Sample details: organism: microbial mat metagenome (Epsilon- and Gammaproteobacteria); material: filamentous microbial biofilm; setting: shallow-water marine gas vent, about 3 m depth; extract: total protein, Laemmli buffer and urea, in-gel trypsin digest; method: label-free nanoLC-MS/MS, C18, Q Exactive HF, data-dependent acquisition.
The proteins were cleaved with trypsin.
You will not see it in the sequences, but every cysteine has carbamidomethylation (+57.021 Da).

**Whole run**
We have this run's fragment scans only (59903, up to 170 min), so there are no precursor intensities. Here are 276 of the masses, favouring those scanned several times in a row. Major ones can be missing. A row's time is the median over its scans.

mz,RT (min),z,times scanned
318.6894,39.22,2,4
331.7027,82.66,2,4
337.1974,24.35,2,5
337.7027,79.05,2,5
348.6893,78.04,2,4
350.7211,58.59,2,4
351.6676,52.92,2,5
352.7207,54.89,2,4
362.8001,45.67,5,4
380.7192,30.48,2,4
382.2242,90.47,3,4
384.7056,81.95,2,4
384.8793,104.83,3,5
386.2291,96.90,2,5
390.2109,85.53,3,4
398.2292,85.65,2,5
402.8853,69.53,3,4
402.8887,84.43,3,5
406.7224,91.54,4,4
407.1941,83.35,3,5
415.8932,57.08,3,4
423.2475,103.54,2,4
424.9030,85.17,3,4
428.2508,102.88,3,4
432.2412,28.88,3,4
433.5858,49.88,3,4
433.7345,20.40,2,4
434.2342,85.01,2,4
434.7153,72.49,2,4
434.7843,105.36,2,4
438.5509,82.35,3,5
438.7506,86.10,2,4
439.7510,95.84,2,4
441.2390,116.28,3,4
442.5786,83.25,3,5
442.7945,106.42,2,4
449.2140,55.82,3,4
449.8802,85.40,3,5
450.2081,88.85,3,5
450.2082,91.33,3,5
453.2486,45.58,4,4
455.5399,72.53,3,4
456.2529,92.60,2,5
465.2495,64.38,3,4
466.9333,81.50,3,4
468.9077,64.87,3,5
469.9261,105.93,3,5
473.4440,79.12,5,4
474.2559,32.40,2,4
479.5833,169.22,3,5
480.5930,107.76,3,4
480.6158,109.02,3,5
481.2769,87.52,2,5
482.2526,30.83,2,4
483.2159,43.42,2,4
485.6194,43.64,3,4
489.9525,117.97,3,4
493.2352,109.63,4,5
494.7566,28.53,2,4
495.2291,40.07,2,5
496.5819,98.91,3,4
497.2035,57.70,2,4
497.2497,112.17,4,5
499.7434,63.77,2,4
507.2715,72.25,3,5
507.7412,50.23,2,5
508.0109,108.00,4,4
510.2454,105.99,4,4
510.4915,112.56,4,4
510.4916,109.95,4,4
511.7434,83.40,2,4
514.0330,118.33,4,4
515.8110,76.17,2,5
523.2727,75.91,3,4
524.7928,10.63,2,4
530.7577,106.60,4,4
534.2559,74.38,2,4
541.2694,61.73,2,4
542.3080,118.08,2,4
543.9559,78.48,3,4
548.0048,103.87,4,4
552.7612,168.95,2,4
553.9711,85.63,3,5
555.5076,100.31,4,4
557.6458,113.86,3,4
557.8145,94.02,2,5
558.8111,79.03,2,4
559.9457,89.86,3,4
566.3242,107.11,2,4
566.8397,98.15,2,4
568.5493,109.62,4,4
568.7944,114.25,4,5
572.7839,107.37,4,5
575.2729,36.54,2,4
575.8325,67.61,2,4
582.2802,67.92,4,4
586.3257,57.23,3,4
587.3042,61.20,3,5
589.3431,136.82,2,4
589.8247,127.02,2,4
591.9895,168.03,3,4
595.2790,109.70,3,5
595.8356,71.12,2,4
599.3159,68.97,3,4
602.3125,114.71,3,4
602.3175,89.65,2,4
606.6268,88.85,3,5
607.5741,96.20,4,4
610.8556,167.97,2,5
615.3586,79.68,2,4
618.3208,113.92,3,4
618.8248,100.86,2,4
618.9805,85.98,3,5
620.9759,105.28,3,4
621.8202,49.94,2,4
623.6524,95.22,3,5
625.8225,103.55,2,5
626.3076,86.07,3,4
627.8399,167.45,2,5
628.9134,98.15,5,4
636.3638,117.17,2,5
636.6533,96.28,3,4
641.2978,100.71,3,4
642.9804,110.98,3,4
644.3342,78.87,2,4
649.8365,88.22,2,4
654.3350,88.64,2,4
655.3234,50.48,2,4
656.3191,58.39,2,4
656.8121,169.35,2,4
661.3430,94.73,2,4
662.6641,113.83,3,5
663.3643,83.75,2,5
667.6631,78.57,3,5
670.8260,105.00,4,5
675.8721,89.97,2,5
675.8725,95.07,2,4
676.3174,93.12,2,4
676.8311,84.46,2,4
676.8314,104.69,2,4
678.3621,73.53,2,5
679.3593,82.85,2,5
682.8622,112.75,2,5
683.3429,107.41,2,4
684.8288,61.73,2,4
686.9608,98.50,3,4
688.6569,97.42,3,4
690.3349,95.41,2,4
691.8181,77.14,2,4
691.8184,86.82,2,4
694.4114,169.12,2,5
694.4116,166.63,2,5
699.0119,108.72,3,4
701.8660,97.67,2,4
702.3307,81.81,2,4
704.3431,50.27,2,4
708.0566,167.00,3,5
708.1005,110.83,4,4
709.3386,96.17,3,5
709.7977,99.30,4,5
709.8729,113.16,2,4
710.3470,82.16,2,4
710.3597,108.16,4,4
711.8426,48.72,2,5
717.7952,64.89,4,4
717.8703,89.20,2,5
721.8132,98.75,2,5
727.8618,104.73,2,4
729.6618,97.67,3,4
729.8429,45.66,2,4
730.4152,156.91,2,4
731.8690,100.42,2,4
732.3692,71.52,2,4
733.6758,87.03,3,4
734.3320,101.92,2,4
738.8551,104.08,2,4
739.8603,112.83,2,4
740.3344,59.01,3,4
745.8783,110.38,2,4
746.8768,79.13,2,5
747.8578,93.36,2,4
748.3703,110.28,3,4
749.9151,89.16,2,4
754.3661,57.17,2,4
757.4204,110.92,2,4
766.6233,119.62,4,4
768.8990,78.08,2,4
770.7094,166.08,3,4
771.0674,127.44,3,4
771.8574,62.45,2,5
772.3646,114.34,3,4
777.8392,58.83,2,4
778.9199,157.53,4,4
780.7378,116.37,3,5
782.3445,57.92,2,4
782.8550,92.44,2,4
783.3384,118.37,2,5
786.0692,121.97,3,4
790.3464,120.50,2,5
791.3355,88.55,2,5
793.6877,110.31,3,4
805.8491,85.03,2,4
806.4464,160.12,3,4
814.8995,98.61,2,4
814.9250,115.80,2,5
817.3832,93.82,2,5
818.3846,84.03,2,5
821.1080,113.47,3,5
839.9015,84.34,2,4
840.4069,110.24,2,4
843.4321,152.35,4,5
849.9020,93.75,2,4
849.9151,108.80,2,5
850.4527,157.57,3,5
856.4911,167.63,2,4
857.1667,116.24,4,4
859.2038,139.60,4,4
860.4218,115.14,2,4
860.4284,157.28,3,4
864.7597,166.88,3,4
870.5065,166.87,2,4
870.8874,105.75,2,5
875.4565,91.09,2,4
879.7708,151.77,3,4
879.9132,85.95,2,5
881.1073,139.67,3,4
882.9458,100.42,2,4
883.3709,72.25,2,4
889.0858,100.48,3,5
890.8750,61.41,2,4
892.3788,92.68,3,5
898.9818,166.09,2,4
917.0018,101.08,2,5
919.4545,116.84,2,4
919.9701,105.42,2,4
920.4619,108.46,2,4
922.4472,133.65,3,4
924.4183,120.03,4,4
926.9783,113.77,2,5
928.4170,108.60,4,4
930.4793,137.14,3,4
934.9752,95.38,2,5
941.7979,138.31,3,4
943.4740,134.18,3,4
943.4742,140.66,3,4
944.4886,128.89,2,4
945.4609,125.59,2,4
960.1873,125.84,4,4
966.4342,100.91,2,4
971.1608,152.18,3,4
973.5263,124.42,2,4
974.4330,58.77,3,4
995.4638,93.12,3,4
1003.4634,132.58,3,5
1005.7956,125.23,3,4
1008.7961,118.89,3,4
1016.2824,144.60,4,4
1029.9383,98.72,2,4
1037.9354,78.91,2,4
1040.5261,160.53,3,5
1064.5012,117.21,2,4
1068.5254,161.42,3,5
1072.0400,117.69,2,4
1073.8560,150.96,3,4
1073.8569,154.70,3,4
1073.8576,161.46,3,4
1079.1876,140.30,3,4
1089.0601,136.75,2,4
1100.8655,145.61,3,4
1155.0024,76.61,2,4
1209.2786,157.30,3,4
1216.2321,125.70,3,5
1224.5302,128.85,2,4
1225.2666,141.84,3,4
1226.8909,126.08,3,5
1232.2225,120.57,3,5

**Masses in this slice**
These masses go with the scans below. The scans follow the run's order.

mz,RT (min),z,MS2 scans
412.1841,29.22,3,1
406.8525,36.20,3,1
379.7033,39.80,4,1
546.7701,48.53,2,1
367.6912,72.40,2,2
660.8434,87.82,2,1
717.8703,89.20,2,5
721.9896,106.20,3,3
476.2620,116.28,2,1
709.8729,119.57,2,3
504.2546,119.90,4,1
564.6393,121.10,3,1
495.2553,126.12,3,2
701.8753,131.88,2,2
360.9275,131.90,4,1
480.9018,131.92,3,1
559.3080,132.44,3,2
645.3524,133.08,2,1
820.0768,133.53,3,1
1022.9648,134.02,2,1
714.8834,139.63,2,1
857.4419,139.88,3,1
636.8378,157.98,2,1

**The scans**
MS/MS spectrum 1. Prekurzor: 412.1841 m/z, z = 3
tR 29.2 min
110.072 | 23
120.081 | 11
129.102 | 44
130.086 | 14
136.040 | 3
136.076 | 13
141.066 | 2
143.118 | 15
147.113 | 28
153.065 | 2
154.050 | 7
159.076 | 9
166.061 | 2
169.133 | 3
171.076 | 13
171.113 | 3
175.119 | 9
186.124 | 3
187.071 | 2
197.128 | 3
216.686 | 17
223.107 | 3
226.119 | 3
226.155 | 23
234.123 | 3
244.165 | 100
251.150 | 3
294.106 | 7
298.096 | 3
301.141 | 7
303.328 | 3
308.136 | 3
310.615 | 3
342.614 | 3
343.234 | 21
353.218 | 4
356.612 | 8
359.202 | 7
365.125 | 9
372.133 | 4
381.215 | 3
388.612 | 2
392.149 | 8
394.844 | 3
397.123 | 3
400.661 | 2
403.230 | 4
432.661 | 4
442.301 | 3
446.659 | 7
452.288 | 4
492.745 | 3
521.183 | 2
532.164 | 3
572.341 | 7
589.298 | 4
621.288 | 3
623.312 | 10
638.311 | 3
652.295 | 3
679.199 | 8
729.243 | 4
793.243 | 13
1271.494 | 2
Putative IDs:
#1 SM[+15.9949]HCM[+15.9949]NVVPK | 99%
What each peak is:
  110.07 imm H
  129.10 y_1-H2O
  130.09 y_1-NH3
  147.11 y_1
  169.13 VP-CO internal
  171.08 b_2-CH4SO
  197.13 VP internal
  226.16 y_2-H2O
  244.17 y_2
  298.10 HC internal
  308.14 b_3-CH4SO
  343.23 y_3
  372.13 b_3
  388.61 b_6-NH3^2+
  397.12 b_6^2+
  442.30 y_4
  446.66 b_7^2+
  521.18 CM[+15.9949]NV internal
  532.16 b_4
  679.20 b_5
  729.24 b_6-CH4SO
  793.24 b_6

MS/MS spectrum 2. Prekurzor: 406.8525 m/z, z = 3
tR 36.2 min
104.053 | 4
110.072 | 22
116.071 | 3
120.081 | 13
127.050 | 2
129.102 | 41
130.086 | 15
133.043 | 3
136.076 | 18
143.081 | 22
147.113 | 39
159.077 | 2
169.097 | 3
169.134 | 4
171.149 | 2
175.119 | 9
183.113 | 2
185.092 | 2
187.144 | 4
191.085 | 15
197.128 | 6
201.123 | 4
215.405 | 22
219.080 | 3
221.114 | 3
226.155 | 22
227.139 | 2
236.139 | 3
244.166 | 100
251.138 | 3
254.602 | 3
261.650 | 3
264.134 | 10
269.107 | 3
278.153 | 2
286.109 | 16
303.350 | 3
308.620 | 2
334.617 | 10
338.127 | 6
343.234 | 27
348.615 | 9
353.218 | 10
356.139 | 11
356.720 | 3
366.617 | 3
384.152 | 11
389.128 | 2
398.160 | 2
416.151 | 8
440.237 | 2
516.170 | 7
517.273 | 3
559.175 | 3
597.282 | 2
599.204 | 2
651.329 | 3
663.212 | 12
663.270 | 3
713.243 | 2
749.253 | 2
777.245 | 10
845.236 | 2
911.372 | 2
Compared with scan 1, the neutral mass is about 15.99 Da lighter. Shared peaks include scan 1's y_1, y_2 and y_3. Shifted by that mass, divided by the ion's charge: scan 1's b_3 to 356.14, b_4 to 516.17, b_6 to 777.25, b_6^2+ to 389.13.
Putative IDs:
#1 SMHCM[+15.9949]NVVPK | 99%
What each peak is:
  104.05 imm M
  110.07 imm H
  129.10 y_1-H2O
  130.09 y_1-NH3
  133.04 imm C(cam)
  147.11 y_1
  169.13 VP-CO internal
  191.09 a_2
  197.13 VP internal
  219.08 b_2
  226.16 y_2-H2O
  227.14 y_2-NH3
  244.17 y_2
  269.11 MH internal
  338.13 b_3-H2O
  343.23 y_3
  356.14 b_3
  389.13 b_6^2+
  516.17 b_4
  559.18 HCM[+15.9949]N internal
  599.20 b_5-CH4SO
  749.25 a_6
  777.25 b_6

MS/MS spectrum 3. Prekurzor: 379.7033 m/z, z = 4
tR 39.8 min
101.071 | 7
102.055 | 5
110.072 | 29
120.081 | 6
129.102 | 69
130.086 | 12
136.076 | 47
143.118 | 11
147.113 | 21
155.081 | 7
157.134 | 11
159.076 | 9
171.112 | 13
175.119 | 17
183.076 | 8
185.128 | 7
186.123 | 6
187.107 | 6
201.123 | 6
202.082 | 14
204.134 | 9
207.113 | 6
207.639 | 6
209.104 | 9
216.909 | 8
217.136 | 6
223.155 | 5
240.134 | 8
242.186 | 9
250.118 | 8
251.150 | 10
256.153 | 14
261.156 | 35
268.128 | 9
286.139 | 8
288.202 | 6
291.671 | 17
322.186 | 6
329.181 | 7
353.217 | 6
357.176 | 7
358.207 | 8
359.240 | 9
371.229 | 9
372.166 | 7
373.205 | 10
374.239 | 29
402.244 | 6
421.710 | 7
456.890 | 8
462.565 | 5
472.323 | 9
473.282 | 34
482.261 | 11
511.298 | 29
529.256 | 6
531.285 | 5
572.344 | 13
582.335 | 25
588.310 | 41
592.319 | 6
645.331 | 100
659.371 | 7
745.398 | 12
Putative IDs:
#1 LKEAQSNYAHLGGK | 99%
What each peak is:
  101.07 imm Q
  102.06 imm E
  110.07 imm H
  129.10 y_1-H2O
  130.09 y_1-NH3
  136.08 imm Y
  147.11 y_1
  186.12 y_2-H2O
  187.11 y_2-NH3
  204.13 y_2
  242.19 b_2
  256.15 y_5^2+
  261.16 y_3
  291.67 y_6^2+
  322.19 AHL internal
  329.18 b_6^2+
  353.22 b_3-H2O
  371.23 b_3
  372.17 YAH internal
  373.21 y_7^2+
  374.24 y_4
  421.71 y_8-NH3^2+
  511.30 y_5
  529.26 y_10-NH3^2+
  582.34 y_6
  745.40 y_7

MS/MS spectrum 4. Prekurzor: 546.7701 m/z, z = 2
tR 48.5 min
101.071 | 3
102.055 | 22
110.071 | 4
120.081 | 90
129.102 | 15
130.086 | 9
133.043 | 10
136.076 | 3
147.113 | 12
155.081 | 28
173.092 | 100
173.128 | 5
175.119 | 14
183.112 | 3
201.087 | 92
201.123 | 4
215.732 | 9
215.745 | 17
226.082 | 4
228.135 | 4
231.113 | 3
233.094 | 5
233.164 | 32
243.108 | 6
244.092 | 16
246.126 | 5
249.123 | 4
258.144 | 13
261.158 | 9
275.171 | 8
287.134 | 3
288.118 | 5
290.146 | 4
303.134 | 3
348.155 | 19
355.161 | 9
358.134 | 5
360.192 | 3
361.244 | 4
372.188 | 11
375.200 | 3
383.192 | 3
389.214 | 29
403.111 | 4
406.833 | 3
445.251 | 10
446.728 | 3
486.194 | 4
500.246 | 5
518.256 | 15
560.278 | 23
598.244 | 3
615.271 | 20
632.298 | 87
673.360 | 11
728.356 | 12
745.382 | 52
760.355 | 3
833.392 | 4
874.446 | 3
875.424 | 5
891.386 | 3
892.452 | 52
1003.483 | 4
Putative IDs:
#1 AEFLNENQK | 99%
What each peak is:
  101.07 imm Q
  102.06 imm E
  120.08 imm F
  129.10 y_1-H2O
  130.09 y_1-NH3
  147.11 y_1
  173.09 a_2
  201.09 b_2
  226.08 NE-H2O internal
  228.14 LN internal
  233.16 FL-CO internal
  243.11 NQ internal
  244.09 NE internal
  258.14 y_2-NH3
  261.16 FL internal
  275.17 y_2
  348.16 b_3
  358.13 NEN internal
  372.19 y_3-NH3
  375.20 FLN internal
  389.21 y_3
  446.73 y_7^2+
  486.19 NENQ internal
  500.25 y_4-H2O
  518.26 y_4
  615.27 y_5-NH3
  632.30 y_5
  728.36 y_6-NH3
  745.38 y_6
  874.45 y_7-H2O
  875.42 y_7-NH3
  892.45 y_7
  1003.48 y_8-H2O

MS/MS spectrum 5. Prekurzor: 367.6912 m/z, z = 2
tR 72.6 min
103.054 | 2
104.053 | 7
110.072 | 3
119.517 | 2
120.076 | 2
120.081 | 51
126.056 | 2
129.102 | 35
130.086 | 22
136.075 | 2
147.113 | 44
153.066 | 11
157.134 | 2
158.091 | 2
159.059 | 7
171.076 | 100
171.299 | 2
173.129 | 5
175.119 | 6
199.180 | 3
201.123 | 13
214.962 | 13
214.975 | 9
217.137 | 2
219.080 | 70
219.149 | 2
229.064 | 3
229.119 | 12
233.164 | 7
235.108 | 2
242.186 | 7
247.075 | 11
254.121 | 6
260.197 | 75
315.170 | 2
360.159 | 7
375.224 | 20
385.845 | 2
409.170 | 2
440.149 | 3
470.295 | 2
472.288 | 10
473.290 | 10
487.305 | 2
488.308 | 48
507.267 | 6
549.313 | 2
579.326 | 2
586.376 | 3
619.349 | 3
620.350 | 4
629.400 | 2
Putative IDs: no reliable match

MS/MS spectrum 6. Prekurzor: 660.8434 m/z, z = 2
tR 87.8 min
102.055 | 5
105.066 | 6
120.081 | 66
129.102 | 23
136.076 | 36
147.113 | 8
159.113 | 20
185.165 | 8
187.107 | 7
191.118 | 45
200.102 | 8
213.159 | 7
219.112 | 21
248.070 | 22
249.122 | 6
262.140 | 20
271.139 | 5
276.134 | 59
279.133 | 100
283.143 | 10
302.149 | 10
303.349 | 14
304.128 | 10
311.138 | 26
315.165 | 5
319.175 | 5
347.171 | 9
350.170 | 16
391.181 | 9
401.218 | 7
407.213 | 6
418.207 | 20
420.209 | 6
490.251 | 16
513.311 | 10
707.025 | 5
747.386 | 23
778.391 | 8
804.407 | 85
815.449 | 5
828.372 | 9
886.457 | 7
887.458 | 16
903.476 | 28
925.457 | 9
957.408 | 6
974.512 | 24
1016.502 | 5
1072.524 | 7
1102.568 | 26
Putative IDs:
#1 AFGAAVGGSLVEDK | 99%
What each peak is:
  102.06 imm E
  120.08 imm F
  129.10 y_1-H2O
  147.11 y_1
  185.17 LV-CO internal
  191.12 a_2
  200.10 GAA internal
  213.16 LV internal
  219.11 b_2
  262.14 y_2
  276.13 b_3
  315.17 GGSL internal
  319.18 a_4
  347.17 b_4
  391.18 y_3
  418.21 b_5
  490.25 y_4
  747.39 y_7
  804.41 y_8
  886.46 y_9-NH3
  903.48 y_9
  974.51 y_10
  1102.57 y_12

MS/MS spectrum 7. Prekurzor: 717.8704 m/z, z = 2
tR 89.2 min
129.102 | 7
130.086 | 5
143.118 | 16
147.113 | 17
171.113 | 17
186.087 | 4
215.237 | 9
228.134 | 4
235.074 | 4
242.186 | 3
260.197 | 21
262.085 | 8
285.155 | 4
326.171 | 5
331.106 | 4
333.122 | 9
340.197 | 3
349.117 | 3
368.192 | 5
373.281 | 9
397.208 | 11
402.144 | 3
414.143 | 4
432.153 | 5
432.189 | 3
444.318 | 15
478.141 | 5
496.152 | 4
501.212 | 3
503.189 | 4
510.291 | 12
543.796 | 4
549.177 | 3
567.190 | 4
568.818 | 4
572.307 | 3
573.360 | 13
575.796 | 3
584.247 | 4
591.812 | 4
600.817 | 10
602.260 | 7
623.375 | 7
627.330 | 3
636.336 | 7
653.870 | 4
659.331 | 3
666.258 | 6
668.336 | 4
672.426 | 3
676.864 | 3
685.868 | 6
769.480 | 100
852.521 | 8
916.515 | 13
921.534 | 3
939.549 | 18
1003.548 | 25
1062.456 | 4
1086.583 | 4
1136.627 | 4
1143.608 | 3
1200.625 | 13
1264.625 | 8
Putative IDs:
#1 VAGGM[+15.9949]SM[+15.9949]PVEAILK | 99%
What each peak is:
  129.10 y_1-H2O
  130.09 y_1-NH3
  143.12 a_2
  147.11 y_1
  171.11 b_2
  186.09 AGG internal
  228.13 b_3
  235.07 M[+15.9949]S internal
  242.19 y_2-H2O
  260.20 y_2
  262.09 GGM[+15.9949] internal
  285.16 b_4
  326.17 PVE internal
  333.12 AGGM[+15.9949] internal
  349.12 GGM[+15.9949]S internal
  368.19 b_5-CH4SO
  373.28 y_3
  397.21 PVEA internal
  432.19 b_5
  444.32 y_4
  501.21 b_6-H2O
  510.29 PVEAI internal
  543.80 y_10-CH4SO^2+
  573.36 y_5
  575.80 y_10^2+
  602.26 b_7-CH4SO
  623.38 PVEAIL internal
  636.34 y_13-CH4SO^2+
  659.33 y_13-H2O^2+
  666.26 b_7
  668.34 y_13^2+
  672.43 y_6
  685.87 p-CH4SO^2+
  769.48 y_7
  852.52 y_8-CH4SO
  916.52 y_8
  939.55 y_9-CH4SO
  1003.55 y_9
  1062.46 b_11
  1086.58 y_10-CH4SO
  1143.61 y_11-CH4SO
  1200.63 y_12-CH4SO
  1264.63 y_12

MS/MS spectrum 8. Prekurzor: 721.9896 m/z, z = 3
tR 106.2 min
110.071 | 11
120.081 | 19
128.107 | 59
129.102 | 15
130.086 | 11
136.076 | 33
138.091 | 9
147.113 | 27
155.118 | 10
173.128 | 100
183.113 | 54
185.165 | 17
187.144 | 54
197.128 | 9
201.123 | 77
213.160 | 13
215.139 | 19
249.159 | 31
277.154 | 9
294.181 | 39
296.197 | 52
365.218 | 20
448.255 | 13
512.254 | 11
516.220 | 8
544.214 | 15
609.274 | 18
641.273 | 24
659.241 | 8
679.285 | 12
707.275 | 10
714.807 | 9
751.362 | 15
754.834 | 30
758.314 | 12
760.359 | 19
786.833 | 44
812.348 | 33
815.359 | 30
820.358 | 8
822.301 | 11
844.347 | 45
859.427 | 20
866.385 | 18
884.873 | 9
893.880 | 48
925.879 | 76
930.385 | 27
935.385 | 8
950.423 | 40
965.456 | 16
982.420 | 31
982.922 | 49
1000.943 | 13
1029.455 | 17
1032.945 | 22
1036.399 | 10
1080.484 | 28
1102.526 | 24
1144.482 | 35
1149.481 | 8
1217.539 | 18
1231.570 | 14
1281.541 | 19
Putative IDs:
#1 VTLYDGSFHDVDSSEM[+15.9949]AFK | 99%
What each peak is:
  110.07 imm H
  120.08 imm F
  129.10 y_1-H2O
  130.09 y_1-NH3
  136.08 imm Y
  147.11 y_1
  173.13 a_2
  183.11 y_3^2+
  187.14 TL-CO internal
  197.13 TL-H2O internal
  201.12 b_2
  215.14 TL internal
  277.15 y_2-NH3
  294.18 y_2
  296.20 b_3-H2O
  365.22 y_3
  448.26 y_4-CH4SO
  512.25 y_4
  609.27 y_11-CH4SO^2+
  641.27 y_11^2+
  714.81 y_12^2+
  751.36 y_7-CH4SO
  754.83 y_14-CH4SO^2+
  786.83 y_14^2+
  812.35 y_15-CH4SO^2+
  815.36 y_7
  844.35 y_15^2+
  866.39 y_8-CH4SO
  893.88 y_16-CH4SO^2+
  925.88 y_16^2+
  930.39 y_8
  950.42 y_17-CH4SO^2+
  965.46 y_9-CH4SO
  982.42 y_17^2+
  982.92 y_17^2+ 13C
  1000.94 y_18-CH4SO^2+
  1029.46 y_9
  1032.95 y_18^2+
  1080.48 y_10-CH4SO
  1144.48 y_10
  1217.54 y_11-CH4SO
  1281.54 y_11

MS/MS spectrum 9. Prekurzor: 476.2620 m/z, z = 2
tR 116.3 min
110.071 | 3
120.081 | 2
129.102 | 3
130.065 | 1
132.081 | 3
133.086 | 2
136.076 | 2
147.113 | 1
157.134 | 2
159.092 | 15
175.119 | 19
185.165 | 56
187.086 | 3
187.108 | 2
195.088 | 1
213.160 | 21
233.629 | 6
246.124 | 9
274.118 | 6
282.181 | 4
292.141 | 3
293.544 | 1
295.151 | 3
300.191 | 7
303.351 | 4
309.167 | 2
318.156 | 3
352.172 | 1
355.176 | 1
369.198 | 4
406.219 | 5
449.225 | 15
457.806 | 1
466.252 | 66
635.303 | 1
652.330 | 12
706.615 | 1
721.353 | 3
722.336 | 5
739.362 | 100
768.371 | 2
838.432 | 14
Putative IDs:
#1 IVSWPGHR | 99%
What each peak is:
  110.07 imm H
  159.09 imm W
  175.12 y_1
  185.17 a_2
  187.11 VS internal
  195.09 GH internal
  213.16 b_2
  233.63 y_4^2+
  246.12 SW-CO internal
  274.12 SW internal
  282.18 b_3-H2O
  292.14 PGH internal
  295.15 y_2-NH3
  300.19 b_3
  318.16 y_5-NH3^2+
  352.17 y_3-NH3
  369.20 y_3
  449.23 y_4-NH3
  466.25 y_4
  635.30 y_5-NH3
  652.33 y_5
  721.35 y_6-H2O
  722.34 y_6-NH3
  739.36 y_6
  838.43 y_7

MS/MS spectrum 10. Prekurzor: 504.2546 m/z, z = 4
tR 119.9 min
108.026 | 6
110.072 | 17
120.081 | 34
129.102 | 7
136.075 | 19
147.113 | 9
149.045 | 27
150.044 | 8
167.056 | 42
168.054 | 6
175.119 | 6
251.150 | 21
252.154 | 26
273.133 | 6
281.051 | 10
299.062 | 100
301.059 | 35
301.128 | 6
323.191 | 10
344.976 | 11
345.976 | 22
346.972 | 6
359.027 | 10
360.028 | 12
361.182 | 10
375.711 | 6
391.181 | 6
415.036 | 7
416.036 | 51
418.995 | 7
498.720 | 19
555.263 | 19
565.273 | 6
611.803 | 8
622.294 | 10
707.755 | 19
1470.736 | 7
Putative IDs: none found

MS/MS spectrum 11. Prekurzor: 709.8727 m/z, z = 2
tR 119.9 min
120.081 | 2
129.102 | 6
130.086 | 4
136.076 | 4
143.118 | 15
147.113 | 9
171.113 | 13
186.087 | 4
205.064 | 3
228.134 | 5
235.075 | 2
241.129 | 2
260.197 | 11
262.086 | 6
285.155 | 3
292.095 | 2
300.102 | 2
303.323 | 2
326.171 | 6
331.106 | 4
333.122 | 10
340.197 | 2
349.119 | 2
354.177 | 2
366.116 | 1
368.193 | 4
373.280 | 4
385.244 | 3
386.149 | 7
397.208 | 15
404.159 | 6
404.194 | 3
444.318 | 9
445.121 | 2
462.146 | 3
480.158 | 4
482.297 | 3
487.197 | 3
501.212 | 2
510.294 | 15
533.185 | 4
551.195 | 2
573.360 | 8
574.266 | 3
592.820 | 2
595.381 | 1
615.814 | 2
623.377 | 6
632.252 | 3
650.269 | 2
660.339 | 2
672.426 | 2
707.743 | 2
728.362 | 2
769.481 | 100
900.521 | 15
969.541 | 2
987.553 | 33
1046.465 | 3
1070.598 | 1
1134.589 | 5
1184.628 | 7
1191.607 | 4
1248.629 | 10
Compared with scan 7, this peptide measures about 16.00 Da lighter. Recurring here: scan 7's b_4, y_1, y_2, y_3, y_4, y_5, y_6 and y_7. Moved by the same mass: scan 7's b_7 to 650.27, b_11 to 1046.47, y_8 to 900.52, y_9 to 987.55, y_12 to 1248.63.
Putative IDs:
#1 VAGGM[+15.9949]SMPVEAILK | 99%
What each peak is:
  129.10 y_1-H2O
  130.09 y_1-NH3
  143.12 a_2
  147.11 y_1
  171.11 b_2
  186.09 AGG internal
  205.06 GM[+15.9949] internal
  228.13 b_3
  235.08 M[+15.9949]S internal
  260.20 y_2
  262.09 GGM[+15.9949] internal
  285.16 b_4
  292.10 GM[+15.9949]S internal
  326.17 PVE internal
  333.12 AGGM[+15.9949] internal
  349.12 GGM[+15.9949]S internal
  366.12 M[+15.9949]SM internal
  368.19 b_5-CH4SO
  373.28 y_3
  385.24 y_7^2+
  397.21 PVEA internal
  444.32 y_4
  501.21 b_6-H2O
  510.29 PVEAI internal
  573.36 y_5
  615.81 y_12-H2O^2+
  623.38 PVEAIL internal
  632.25 b_7-H2O
  650.27 b_7
  660.34 y_13^2+
  672.43 y_6
  769.48 y_7
  900.52 y_8
  969.54 y_9-H2O
  987.55 y_9
  1046.47 b_11
  1070.60 y_10-CH4SO
  1134.59 y_10
  1184.63 y_12-CH4SO
  1191.61 y_11
  1248.63 y_12

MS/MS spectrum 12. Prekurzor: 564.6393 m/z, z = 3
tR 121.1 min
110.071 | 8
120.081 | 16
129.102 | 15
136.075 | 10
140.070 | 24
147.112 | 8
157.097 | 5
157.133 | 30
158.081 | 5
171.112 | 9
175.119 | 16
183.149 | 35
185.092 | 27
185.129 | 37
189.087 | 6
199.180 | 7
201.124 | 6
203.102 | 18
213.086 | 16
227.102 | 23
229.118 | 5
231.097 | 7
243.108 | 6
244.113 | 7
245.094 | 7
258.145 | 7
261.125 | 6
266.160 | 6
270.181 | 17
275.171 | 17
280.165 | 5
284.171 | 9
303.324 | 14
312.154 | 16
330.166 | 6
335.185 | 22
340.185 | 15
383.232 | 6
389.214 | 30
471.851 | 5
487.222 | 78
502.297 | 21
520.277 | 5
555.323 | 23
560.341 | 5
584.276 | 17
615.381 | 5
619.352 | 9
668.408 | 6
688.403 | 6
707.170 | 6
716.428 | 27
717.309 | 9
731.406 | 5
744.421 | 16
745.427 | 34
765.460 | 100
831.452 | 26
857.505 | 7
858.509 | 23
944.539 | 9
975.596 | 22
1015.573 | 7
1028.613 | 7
Putative IDs:
#1 ETPELM[+15.9949]PLPISLAHK | 99%
What each peak is:
  110.07 imm H
  129.10 y_1-H2O
  147.11 y_1
  203.10 a_2
  213.09 b_2-H2O
  231.10 b_2
  266.16 y_2-H2O
  284.17 y_2
  340.19 PEL internal
  383.23 y_7^2+
  487.22 PELM[+15.9949] internal
  555.32 y_5
  584.28 PELM[+15.9949]P internal
  619.35 PISLAH internal
  668.41 y_6
  717.31 b_6
  731.41 y_13^2+
  765.46 y_7
  975.60 y_9

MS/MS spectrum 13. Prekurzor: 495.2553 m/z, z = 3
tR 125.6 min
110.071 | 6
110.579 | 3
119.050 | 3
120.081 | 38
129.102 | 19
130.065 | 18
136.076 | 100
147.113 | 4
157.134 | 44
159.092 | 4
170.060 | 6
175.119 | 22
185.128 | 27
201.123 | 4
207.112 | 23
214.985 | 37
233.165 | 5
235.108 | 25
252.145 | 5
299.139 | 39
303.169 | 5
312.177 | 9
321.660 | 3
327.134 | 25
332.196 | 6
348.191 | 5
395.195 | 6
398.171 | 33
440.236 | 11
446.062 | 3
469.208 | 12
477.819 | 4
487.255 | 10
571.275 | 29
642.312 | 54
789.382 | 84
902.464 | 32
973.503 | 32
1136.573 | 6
Putative IDs:
#1 LAYYALFAMQHR | 99%
What each peak is:
  110.07 imm H
  120.08 imm F
  136.08 imm Y
  157.13 a_2
  175.12 y_1
  185.13 b_2
  207.11 AY-CO internal
  235.11 AY internal
  299.14 YY-CO internal
  312.18 y_2
  321.66 y_5^2+
  327.13 YY internal
  332.20 ALF internal
  348.19 b_3
  395.20 y_6^2+
  398.17 AYY internal
  440.24 y_3
  469.21 AYYA internal
  487.26 y_8^2+
  571.28 y_4
  642.31 y_5
  789.38 y_6
  902.46 y_7
  973.50 y_8
  1136.57 y_9

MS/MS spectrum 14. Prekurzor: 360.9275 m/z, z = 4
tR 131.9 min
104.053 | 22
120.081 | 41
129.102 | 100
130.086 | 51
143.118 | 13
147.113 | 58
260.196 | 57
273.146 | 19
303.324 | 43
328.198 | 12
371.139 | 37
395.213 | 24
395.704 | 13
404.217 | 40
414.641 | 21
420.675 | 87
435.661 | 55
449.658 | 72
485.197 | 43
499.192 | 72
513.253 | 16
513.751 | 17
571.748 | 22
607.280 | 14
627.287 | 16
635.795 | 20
Putative IDs:
#1 VAGGMSMPVEAILK, carrying a calcium ion in place of two protons (+37.947 Da) at an undetermined site | 40%
What each peak is:
  104.05 imm M
  129.10 y_1-H2O
  130.09 y_1-NH3
  143.12 a_2
  147.11 y_1
  260.20 y_2
  395.21 y_7-H2O^2+
  395.70 y_7-NH3^2+
  404.22 y_7^2+
  513.25 y_9^2+
  513.75 y_9^2+ 13C
  607.28 y_11^2+
  627.29 y_12-NH3^2+
  635.80 y_12^2+

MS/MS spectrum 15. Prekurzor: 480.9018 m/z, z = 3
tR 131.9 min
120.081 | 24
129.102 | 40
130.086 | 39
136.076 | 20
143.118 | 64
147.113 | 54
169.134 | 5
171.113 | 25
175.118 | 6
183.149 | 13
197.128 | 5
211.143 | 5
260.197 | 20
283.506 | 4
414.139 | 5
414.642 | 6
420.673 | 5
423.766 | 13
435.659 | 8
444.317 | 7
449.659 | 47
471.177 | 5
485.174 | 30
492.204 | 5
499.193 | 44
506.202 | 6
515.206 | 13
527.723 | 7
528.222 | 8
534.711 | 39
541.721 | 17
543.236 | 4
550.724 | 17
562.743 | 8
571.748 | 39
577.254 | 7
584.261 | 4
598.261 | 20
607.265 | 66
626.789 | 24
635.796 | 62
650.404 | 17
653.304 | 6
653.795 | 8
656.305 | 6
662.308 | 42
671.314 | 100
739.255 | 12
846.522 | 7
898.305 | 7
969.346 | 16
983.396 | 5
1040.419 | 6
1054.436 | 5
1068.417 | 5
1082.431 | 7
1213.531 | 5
Putative IDs:
#1 VAGGMSMPVEAILK + a calcium ion in place of two protons (+37.947 Da) (site open) | 40%
What each peak is:
  129.10 y_1-H2O
  130.09 y_1-NH3
  143.12 a_2
  147.11 y_1
  169.13 PV-CO internal
  171.11 b_2
  197.13 PV internal
  260.20 y_2
  444.32 y_4
  626.79 y_12-H2O^2+
  635.80 y_12^2+
  662.31 y_13-H2O^2+
  671.31 y_13^2+
  1040.42 a_11
  1068.42 b_11

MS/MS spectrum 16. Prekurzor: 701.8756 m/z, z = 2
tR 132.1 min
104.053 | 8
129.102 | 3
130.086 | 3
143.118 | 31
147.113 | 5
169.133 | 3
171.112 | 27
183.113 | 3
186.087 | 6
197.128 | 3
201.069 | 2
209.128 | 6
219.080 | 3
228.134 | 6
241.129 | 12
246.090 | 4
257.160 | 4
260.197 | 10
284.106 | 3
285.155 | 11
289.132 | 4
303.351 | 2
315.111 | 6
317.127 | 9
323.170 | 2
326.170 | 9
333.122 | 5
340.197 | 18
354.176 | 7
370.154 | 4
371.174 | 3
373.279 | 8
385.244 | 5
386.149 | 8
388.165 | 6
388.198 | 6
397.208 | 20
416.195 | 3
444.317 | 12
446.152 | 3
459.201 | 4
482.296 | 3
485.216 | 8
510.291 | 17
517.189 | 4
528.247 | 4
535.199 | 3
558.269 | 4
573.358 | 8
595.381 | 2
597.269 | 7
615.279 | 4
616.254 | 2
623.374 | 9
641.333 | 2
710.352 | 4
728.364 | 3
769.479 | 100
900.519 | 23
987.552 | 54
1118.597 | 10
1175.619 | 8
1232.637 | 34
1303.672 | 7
Against scan 11, this peptide measures about 15.99 Da lighter. The peaks in common include scan 11's y_2, y_3, y_4, y_5, y_7, y_7^2+, y_8 and y_9. Moved by the same mass: scan 11's y_10 to 1118.60, y_11 to 1175.62, y_12 to 1232.64.
Putative IDs:
#1 VAGGMSMPVEAILK | 99%
What each peak is:
  104.05 imm M
  129.10 y_1-H2O
  130.09 y_1-NH3
  143.12 a_2
  147.11 y_1
  169.13 PV-CO internal
  171.11 b_2
  186.09 AGG internal
  197.13 PV internal
  201.07 MS-H2O internal
  219.08 MS internal
  228.13 b_3
  246.09 GGM internal
  257.16 a_4
  260.20 y_2
  285.16 b_4
  317.13 AGGM internal
  326.17 PVE internal
  333.12 GGMS internal
  373.28 y_3
  385.24 y_7^2+
  388.20 a_5
  397.21 PVEA internal
  416.20 b_5
  444.32 y_4
  485.22 b_6-H2O
  510.29 PVEAI internal
  573.36 y_5
  616.25 b_7-H2O
  623.37 PVEAIL internal
  769.48 y_7
  900.52 y_8
  987.55 y_9
  1118.60 y_10
  1175.62 y_11
  1232.64 y_12
  1303.67 y_13

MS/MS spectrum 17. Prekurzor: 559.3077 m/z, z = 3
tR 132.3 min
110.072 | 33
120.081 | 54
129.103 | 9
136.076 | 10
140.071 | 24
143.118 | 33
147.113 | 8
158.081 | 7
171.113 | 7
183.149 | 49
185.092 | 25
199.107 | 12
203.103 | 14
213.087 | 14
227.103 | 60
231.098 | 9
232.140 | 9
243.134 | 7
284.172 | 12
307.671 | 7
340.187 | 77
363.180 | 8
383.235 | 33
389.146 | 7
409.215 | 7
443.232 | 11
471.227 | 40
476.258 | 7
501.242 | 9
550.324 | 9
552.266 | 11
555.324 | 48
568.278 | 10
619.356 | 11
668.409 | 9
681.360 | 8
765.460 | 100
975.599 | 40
Compared with scan 12, this peptide measures about 15.99 Da lighter. The peaks in common include scan 12's b_2, y_1, y_2, y_5, y_6, y_7, y_7^2+ and y_9.
Putative IDs:
#1 ETPELMPLPISLAHK | 99%
What each peak is:
  110.07 imm H
  129.10 y_1-H2O
  147.11 y_1
  203.10 a_2
  213.09 b_2-H2O
  231.10 b_2
  284.17 y_2
  340.19 PEL internal
  383.24 y_7^2+
  471.23 PELM internal
  552.27 b_5-H2O
  555.32 y_5
  568.28 PELMP internal
  619.36 PISLAH internal
  668.41 y_6
  681.36 PELMPL internal
  765.46 y_7
  975.60 y_9

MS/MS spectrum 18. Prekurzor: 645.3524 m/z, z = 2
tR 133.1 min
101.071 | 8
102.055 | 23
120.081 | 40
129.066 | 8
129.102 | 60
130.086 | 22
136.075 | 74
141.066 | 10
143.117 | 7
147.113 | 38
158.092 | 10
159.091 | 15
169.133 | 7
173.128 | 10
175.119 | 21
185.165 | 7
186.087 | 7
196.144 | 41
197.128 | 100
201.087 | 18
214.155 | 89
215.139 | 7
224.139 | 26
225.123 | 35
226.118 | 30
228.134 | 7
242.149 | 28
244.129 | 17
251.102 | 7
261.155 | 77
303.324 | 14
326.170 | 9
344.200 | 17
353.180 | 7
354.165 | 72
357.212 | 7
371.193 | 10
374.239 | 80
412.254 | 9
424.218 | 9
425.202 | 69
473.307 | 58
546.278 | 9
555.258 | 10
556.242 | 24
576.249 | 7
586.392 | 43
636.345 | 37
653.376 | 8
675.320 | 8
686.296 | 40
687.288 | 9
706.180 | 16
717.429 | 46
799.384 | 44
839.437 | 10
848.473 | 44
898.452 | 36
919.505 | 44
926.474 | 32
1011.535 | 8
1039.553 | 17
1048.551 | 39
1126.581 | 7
Putative IDs:
#1 QLEAMMLVLNK | 99%
What each peak is:
  101.07 a_1
  102.06 imm E
  129.10 y_1-H2O
  130.09 y_1-NH3
  147.11 y_1
  201.09 EA internal
  214.16 a_2
  224.14 b_2-H2O
  225.12 b_2-NH3
  228.13 LN internal
  242.15 b_2
  244.13 y_2-NH3
  261.16 y_2
  344.20 MLV internal
  353.18 b_3-H2O
  354.17 b_3-NH3
  357.21 y_3-NH3
  371.19 b_3
  374.24 y_3
  424.22 b_4-H2O
  425.20 b_4-NH3
  473.31 y_4
  555.26 b_5-H2O
  556.24 b_5-NH3
  586.39 y_5
  636.35 p-H2O^2+
  686.30 b_6-H2O
  687.29 b_6-NH3
  717.43 y_6
  799.38 b_7-H2O
  848.47 y_7
  898.45 b_8-H2O
  919.51 y_8
  1011.54 b_9-H2O
  1048.55 y_9

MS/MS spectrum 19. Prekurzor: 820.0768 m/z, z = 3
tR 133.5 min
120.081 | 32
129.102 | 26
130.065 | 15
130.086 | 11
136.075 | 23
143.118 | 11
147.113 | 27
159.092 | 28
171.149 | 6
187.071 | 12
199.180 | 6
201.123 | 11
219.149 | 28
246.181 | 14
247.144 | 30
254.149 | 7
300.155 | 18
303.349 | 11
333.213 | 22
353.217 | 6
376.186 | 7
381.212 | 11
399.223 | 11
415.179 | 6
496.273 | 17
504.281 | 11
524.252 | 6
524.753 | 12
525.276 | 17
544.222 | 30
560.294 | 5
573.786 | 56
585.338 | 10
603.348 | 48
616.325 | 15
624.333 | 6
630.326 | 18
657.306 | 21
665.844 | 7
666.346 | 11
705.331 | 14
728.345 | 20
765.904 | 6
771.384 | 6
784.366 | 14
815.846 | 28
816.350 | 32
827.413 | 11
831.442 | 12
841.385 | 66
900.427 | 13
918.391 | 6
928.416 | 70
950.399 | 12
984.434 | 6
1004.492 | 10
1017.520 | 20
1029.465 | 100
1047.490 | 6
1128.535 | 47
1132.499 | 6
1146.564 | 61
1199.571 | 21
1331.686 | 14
Putative IDs:
#1 VFEKVPMWELAVTSGCQYSVK | 99%
What each peak is:
  120.08 imm F
  129.10 y_1-H2O
  130.09 y_1-NH3
  136.08 imm Y
  147.11 y_1
  159.09 imm W
  201.12 VT internal
  219.15 a_2
  246.18 y_2
  247.14 b_2
  333.21 y_3
  376.19 b_3
  415.18 PMW internal
  496.27 y_4
  504.28 b_4
  544.22 PMWE internal
  573.79 b_9^2+
  585.34 b_5-H2O
  603.35 b_5
  624.33 y_5
  630.33 b_10^2+
  657.31 PMWEL internal
  665.84 b_11^2+
  728.35 PMWELA internal
  765.90 b_13^2+
  784.37 y_6
  831.44 b_7
  841.39 y_7
  928.42 y_8
  1017.52 b_8
  1029.47 y_9
  1128.54 y_10
  1146.56 b_9
  1199.57 y_11

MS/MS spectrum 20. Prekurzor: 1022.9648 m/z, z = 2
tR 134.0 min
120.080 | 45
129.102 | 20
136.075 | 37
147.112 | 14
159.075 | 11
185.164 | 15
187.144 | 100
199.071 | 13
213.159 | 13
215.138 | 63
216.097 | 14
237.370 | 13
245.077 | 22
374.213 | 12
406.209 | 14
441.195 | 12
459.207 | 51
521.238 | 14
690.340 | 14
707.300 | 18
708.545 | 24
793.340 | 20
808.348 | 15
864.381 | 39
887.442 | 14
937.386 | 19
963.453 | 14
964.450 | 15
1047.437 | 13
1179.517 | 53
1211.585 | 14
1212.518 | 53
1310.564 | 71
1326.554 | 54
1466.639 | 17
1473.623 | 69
Putative IDs:
#1 SLEEIFNFQETADDCVK | 99%
What each peak is:
  120.08 imm F
  129.10 y_1-H2O
  147.11 y_1
  406.21 y_3
  441.20 b_4-H2O
  459.21 b_4
  521.24 y_4
  707.30 y_6
  808.35 y_7
  937.39 y_8
  963.45 b_8-NH3
  964.45 b_8-NH3 13C
  1047.44 y_9-H2O
  1212.52 y_10
  1326.55 y_11
  1473.62 y_12

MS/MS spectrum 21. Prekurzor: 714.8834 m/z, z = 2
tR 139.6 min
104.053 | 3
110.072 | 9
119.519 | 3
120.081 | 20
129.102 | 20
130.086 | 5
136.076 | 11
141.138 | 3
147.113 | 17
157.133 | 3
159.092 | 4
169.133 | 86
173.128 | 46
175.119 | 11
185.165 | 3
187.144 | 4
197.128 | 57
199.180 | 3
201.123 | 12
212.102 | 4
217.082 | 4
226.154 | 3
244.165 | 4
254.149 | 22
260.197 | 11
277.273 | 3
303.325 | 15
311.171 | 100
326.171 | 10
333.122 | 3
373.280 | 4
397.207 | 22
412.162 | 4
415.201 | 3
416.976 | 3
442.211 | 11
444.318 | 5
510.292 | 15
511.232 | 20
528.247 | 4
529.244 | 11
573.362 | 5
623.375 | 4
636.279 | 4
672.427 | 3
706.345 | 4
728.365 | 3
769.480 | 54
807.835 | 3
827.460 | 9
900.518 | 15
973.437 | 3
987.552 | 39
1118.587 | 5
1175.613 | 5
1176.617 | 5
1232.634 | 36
Against scan 16, the neutral mass is about 26.02 Da heavier. Recurring here: that scan's y_4, y_5, y_7, y_8, y_9, y_10, y_11 and y_12. Shifted by that mass: that scan's b_2 to 197.13, b_3 to 254.15, b_4 to 311.17, b_5 to 442.21.
Putative IDs:
#1 [+26.0157]-VAGGMSMPVEAILK | 85%
What each peak is:
  104.05 imm M
  129.10 y_1-H2O
  130.09 y_1-NH3
  147.11 y_1
  169.13 a_2
  197.13 b_2
  226.15 a_3
  254.15 b_3
  260.20 y_2
  311.17 b_4
  326.17 PVE internal
  333.12 GGMS internal
  373.28 y_3
  397.21 PVEA internal
  415.20 SMPV internal
  442.21 b_5
  444.32 y_4
  510.29 PVEAI internal
  511.23 b_6-H2O
  529.24 b_6
  573.36 y_5
  623.38 PVEAIL internal
  672.43 y_6
  769.48 y_7
  900.52 y_8
  987.55 y_9
  1118.59 y_10
  1175.61 y_11
  1176.62 y_11 13C
  1232.63 y_12

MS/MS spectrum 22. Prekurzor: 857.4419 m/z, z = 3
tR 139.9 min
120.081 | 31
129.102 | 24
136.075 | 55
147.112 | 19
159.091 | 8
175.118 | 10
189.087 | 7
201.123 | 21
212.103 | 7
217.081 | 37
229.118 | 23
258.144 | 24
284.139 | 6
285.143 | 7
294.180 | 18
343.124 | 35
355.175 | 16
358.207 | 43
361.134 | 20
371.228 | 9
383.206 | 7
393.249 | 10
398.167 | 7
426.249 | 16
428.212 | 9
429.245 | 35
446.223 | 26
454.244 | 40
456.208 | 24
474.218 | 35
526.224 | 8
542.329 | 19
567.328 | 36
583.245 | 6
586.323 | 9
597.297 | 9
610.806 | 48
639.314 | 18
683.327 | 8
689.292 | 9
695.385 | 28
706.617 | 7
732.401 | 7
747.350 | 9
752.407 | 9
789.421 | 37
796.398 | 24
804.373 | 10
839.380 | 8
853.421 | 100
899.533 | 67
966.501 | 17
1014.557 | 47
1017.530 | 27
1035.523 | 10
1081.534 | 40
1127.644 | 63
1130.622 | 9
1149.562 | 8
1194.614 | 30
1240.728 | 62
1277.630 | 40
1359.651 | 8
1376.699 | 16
Putative IDs:
#1 APWVIQGPGENAGVIDIGGGM[+15.9949]AAVFK | 99%
What each peak is:
  120.08 imm F
  129.10 y_1-H2O
  147.11 y_1
  159.09 imm W
  212.10 GPG internal
  294.18 y_2
  355.18 b_3
  383.21 PWV internal
  393.25 y_3
  398.17 PGEN internal
  426.25 a_4
  454.24 b_4
  526.22 PGENAG internal
  567.33 b_5
  695.39 b_6
  732.40 y_8-CH4SO
  752.41 b_7
  789.42 y_9-CH4SO
  796.40 y_8
  853.42 y_9
  966.50 y_10
  1017.53 y_11-CH4SO
  1035.52 b_10
  1081.53 y_11
  1130.62 y_12-CH4SO
  1149.56 b_11
  1194.61 y_12
  1277.63 b_13
  1376.70 b_14
Likely interfering peptide: SESGIIIDPIFIAPNK/2 at m/z 857.48, with b_2 217.08, y_3 358.21, b_4 361.13, y_4 429.25, b_5 474.22, y_5 542.33, y_8 899.53, y_9 1014.56, y_10 1127.64, y_11 1240.73

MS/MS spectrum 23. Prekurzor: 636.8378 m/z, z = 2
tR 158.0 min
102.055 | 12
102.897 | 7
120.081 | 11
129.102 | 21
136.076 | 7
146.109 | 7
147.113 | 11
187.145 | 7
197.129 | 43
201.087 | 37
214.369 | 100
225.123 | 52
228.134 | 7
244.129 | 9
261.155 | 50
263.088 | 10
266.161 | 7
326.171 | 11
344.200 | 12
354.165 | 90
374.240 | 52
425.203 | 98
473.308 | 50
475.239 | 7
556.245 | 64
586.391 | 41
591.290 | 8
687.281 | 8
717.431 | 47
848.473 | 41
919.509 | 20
Against scan 18, the neutral mass is about 17.03 Da lighter. Shared peaks include that scan's y_1, y_2, y_3, y_4, y_5, y_6, y_7 and y_8. Moved by the same mass: scan 18's b_2 to 225.12, b_3 to 354.17.
Putative IDs:
#1 [-17.0265]-QLEAMMLVLNK | 99%
What each peak is:
  102.06 imm E
  129.10 y_1-H2O
  147.11 y_1
  197.13 a_2
  201.09 EA internal
  225.12 b_2
  228.13 LN internal
  244.13 y_2-NH3
  261.16 y_2
  263.09 MM internal
  326.17 a_3
  344.20 MLV internal
  354.17 b_3
  374.24 y_3
  425.20 b_4
  473.31 y_4
  475.24 MMLV internal
  556.25 b_5
  586.39 y_5
  687.28 b_6
  717.43 y_6
  848.47 y_7
  919.51 y_8

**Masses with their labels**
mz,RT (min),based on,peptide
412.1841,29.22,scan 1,SM[+15.9949]HCM[+15.9949]NVVPK
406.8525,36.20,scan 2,SMHCM[+15.9949]NVVPK
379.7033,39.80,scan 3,LKEAQSNYAHLGGK
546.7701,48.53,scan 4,AEFLNENQK
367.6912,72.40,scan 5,unlabelled
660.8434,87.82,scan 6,AFGAAVGGSLVEDK
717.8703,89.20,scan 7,VAGGM[+15.9949]SM[+15.9949]PVEAILK
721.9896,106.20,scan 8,VTLYDGSFHDVDSSEM[+15.9949]AFK
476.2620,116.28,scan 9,IVSWPGHR
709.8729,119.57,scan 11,VAGGM[+15.9949]SMPVEAILK
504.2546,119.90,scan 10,unlabelled
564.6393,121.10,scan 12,ETPELM[+15.9949]PLPISLAHK
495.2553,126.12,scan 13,LAYYALFAMQHR
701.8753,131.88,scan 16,VAGGMSMPVEAILK
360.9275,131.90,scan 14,"VAGGMSMPVEAILK and a calcium ion in place of two protons (+37.947 Da), position not fixed by the fragments (only a guess)"
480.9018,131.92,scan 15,"VAGGMSMPVEAILK and a calcium ion in place of two protons (+37.947 Da), position not fixed by the fragments (only a guess)"
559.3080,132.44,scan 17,ETPELMPLPISLAHK
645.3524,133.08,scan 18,QLEAMMLVLNK
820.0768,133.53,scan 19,VFEKVPMWELAVTSGCQYSVK
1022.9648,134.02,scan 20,SLEEIFNFQETADDCVK
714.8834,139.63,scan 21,[+26.0157]-VAGGMSMPVEAILK
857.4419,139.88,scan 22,APWVIQGPGENAGVIDIGGGM[+15.9949]AAVFK
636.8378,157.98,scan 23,[-17.0265]-QLEAMMLVLNK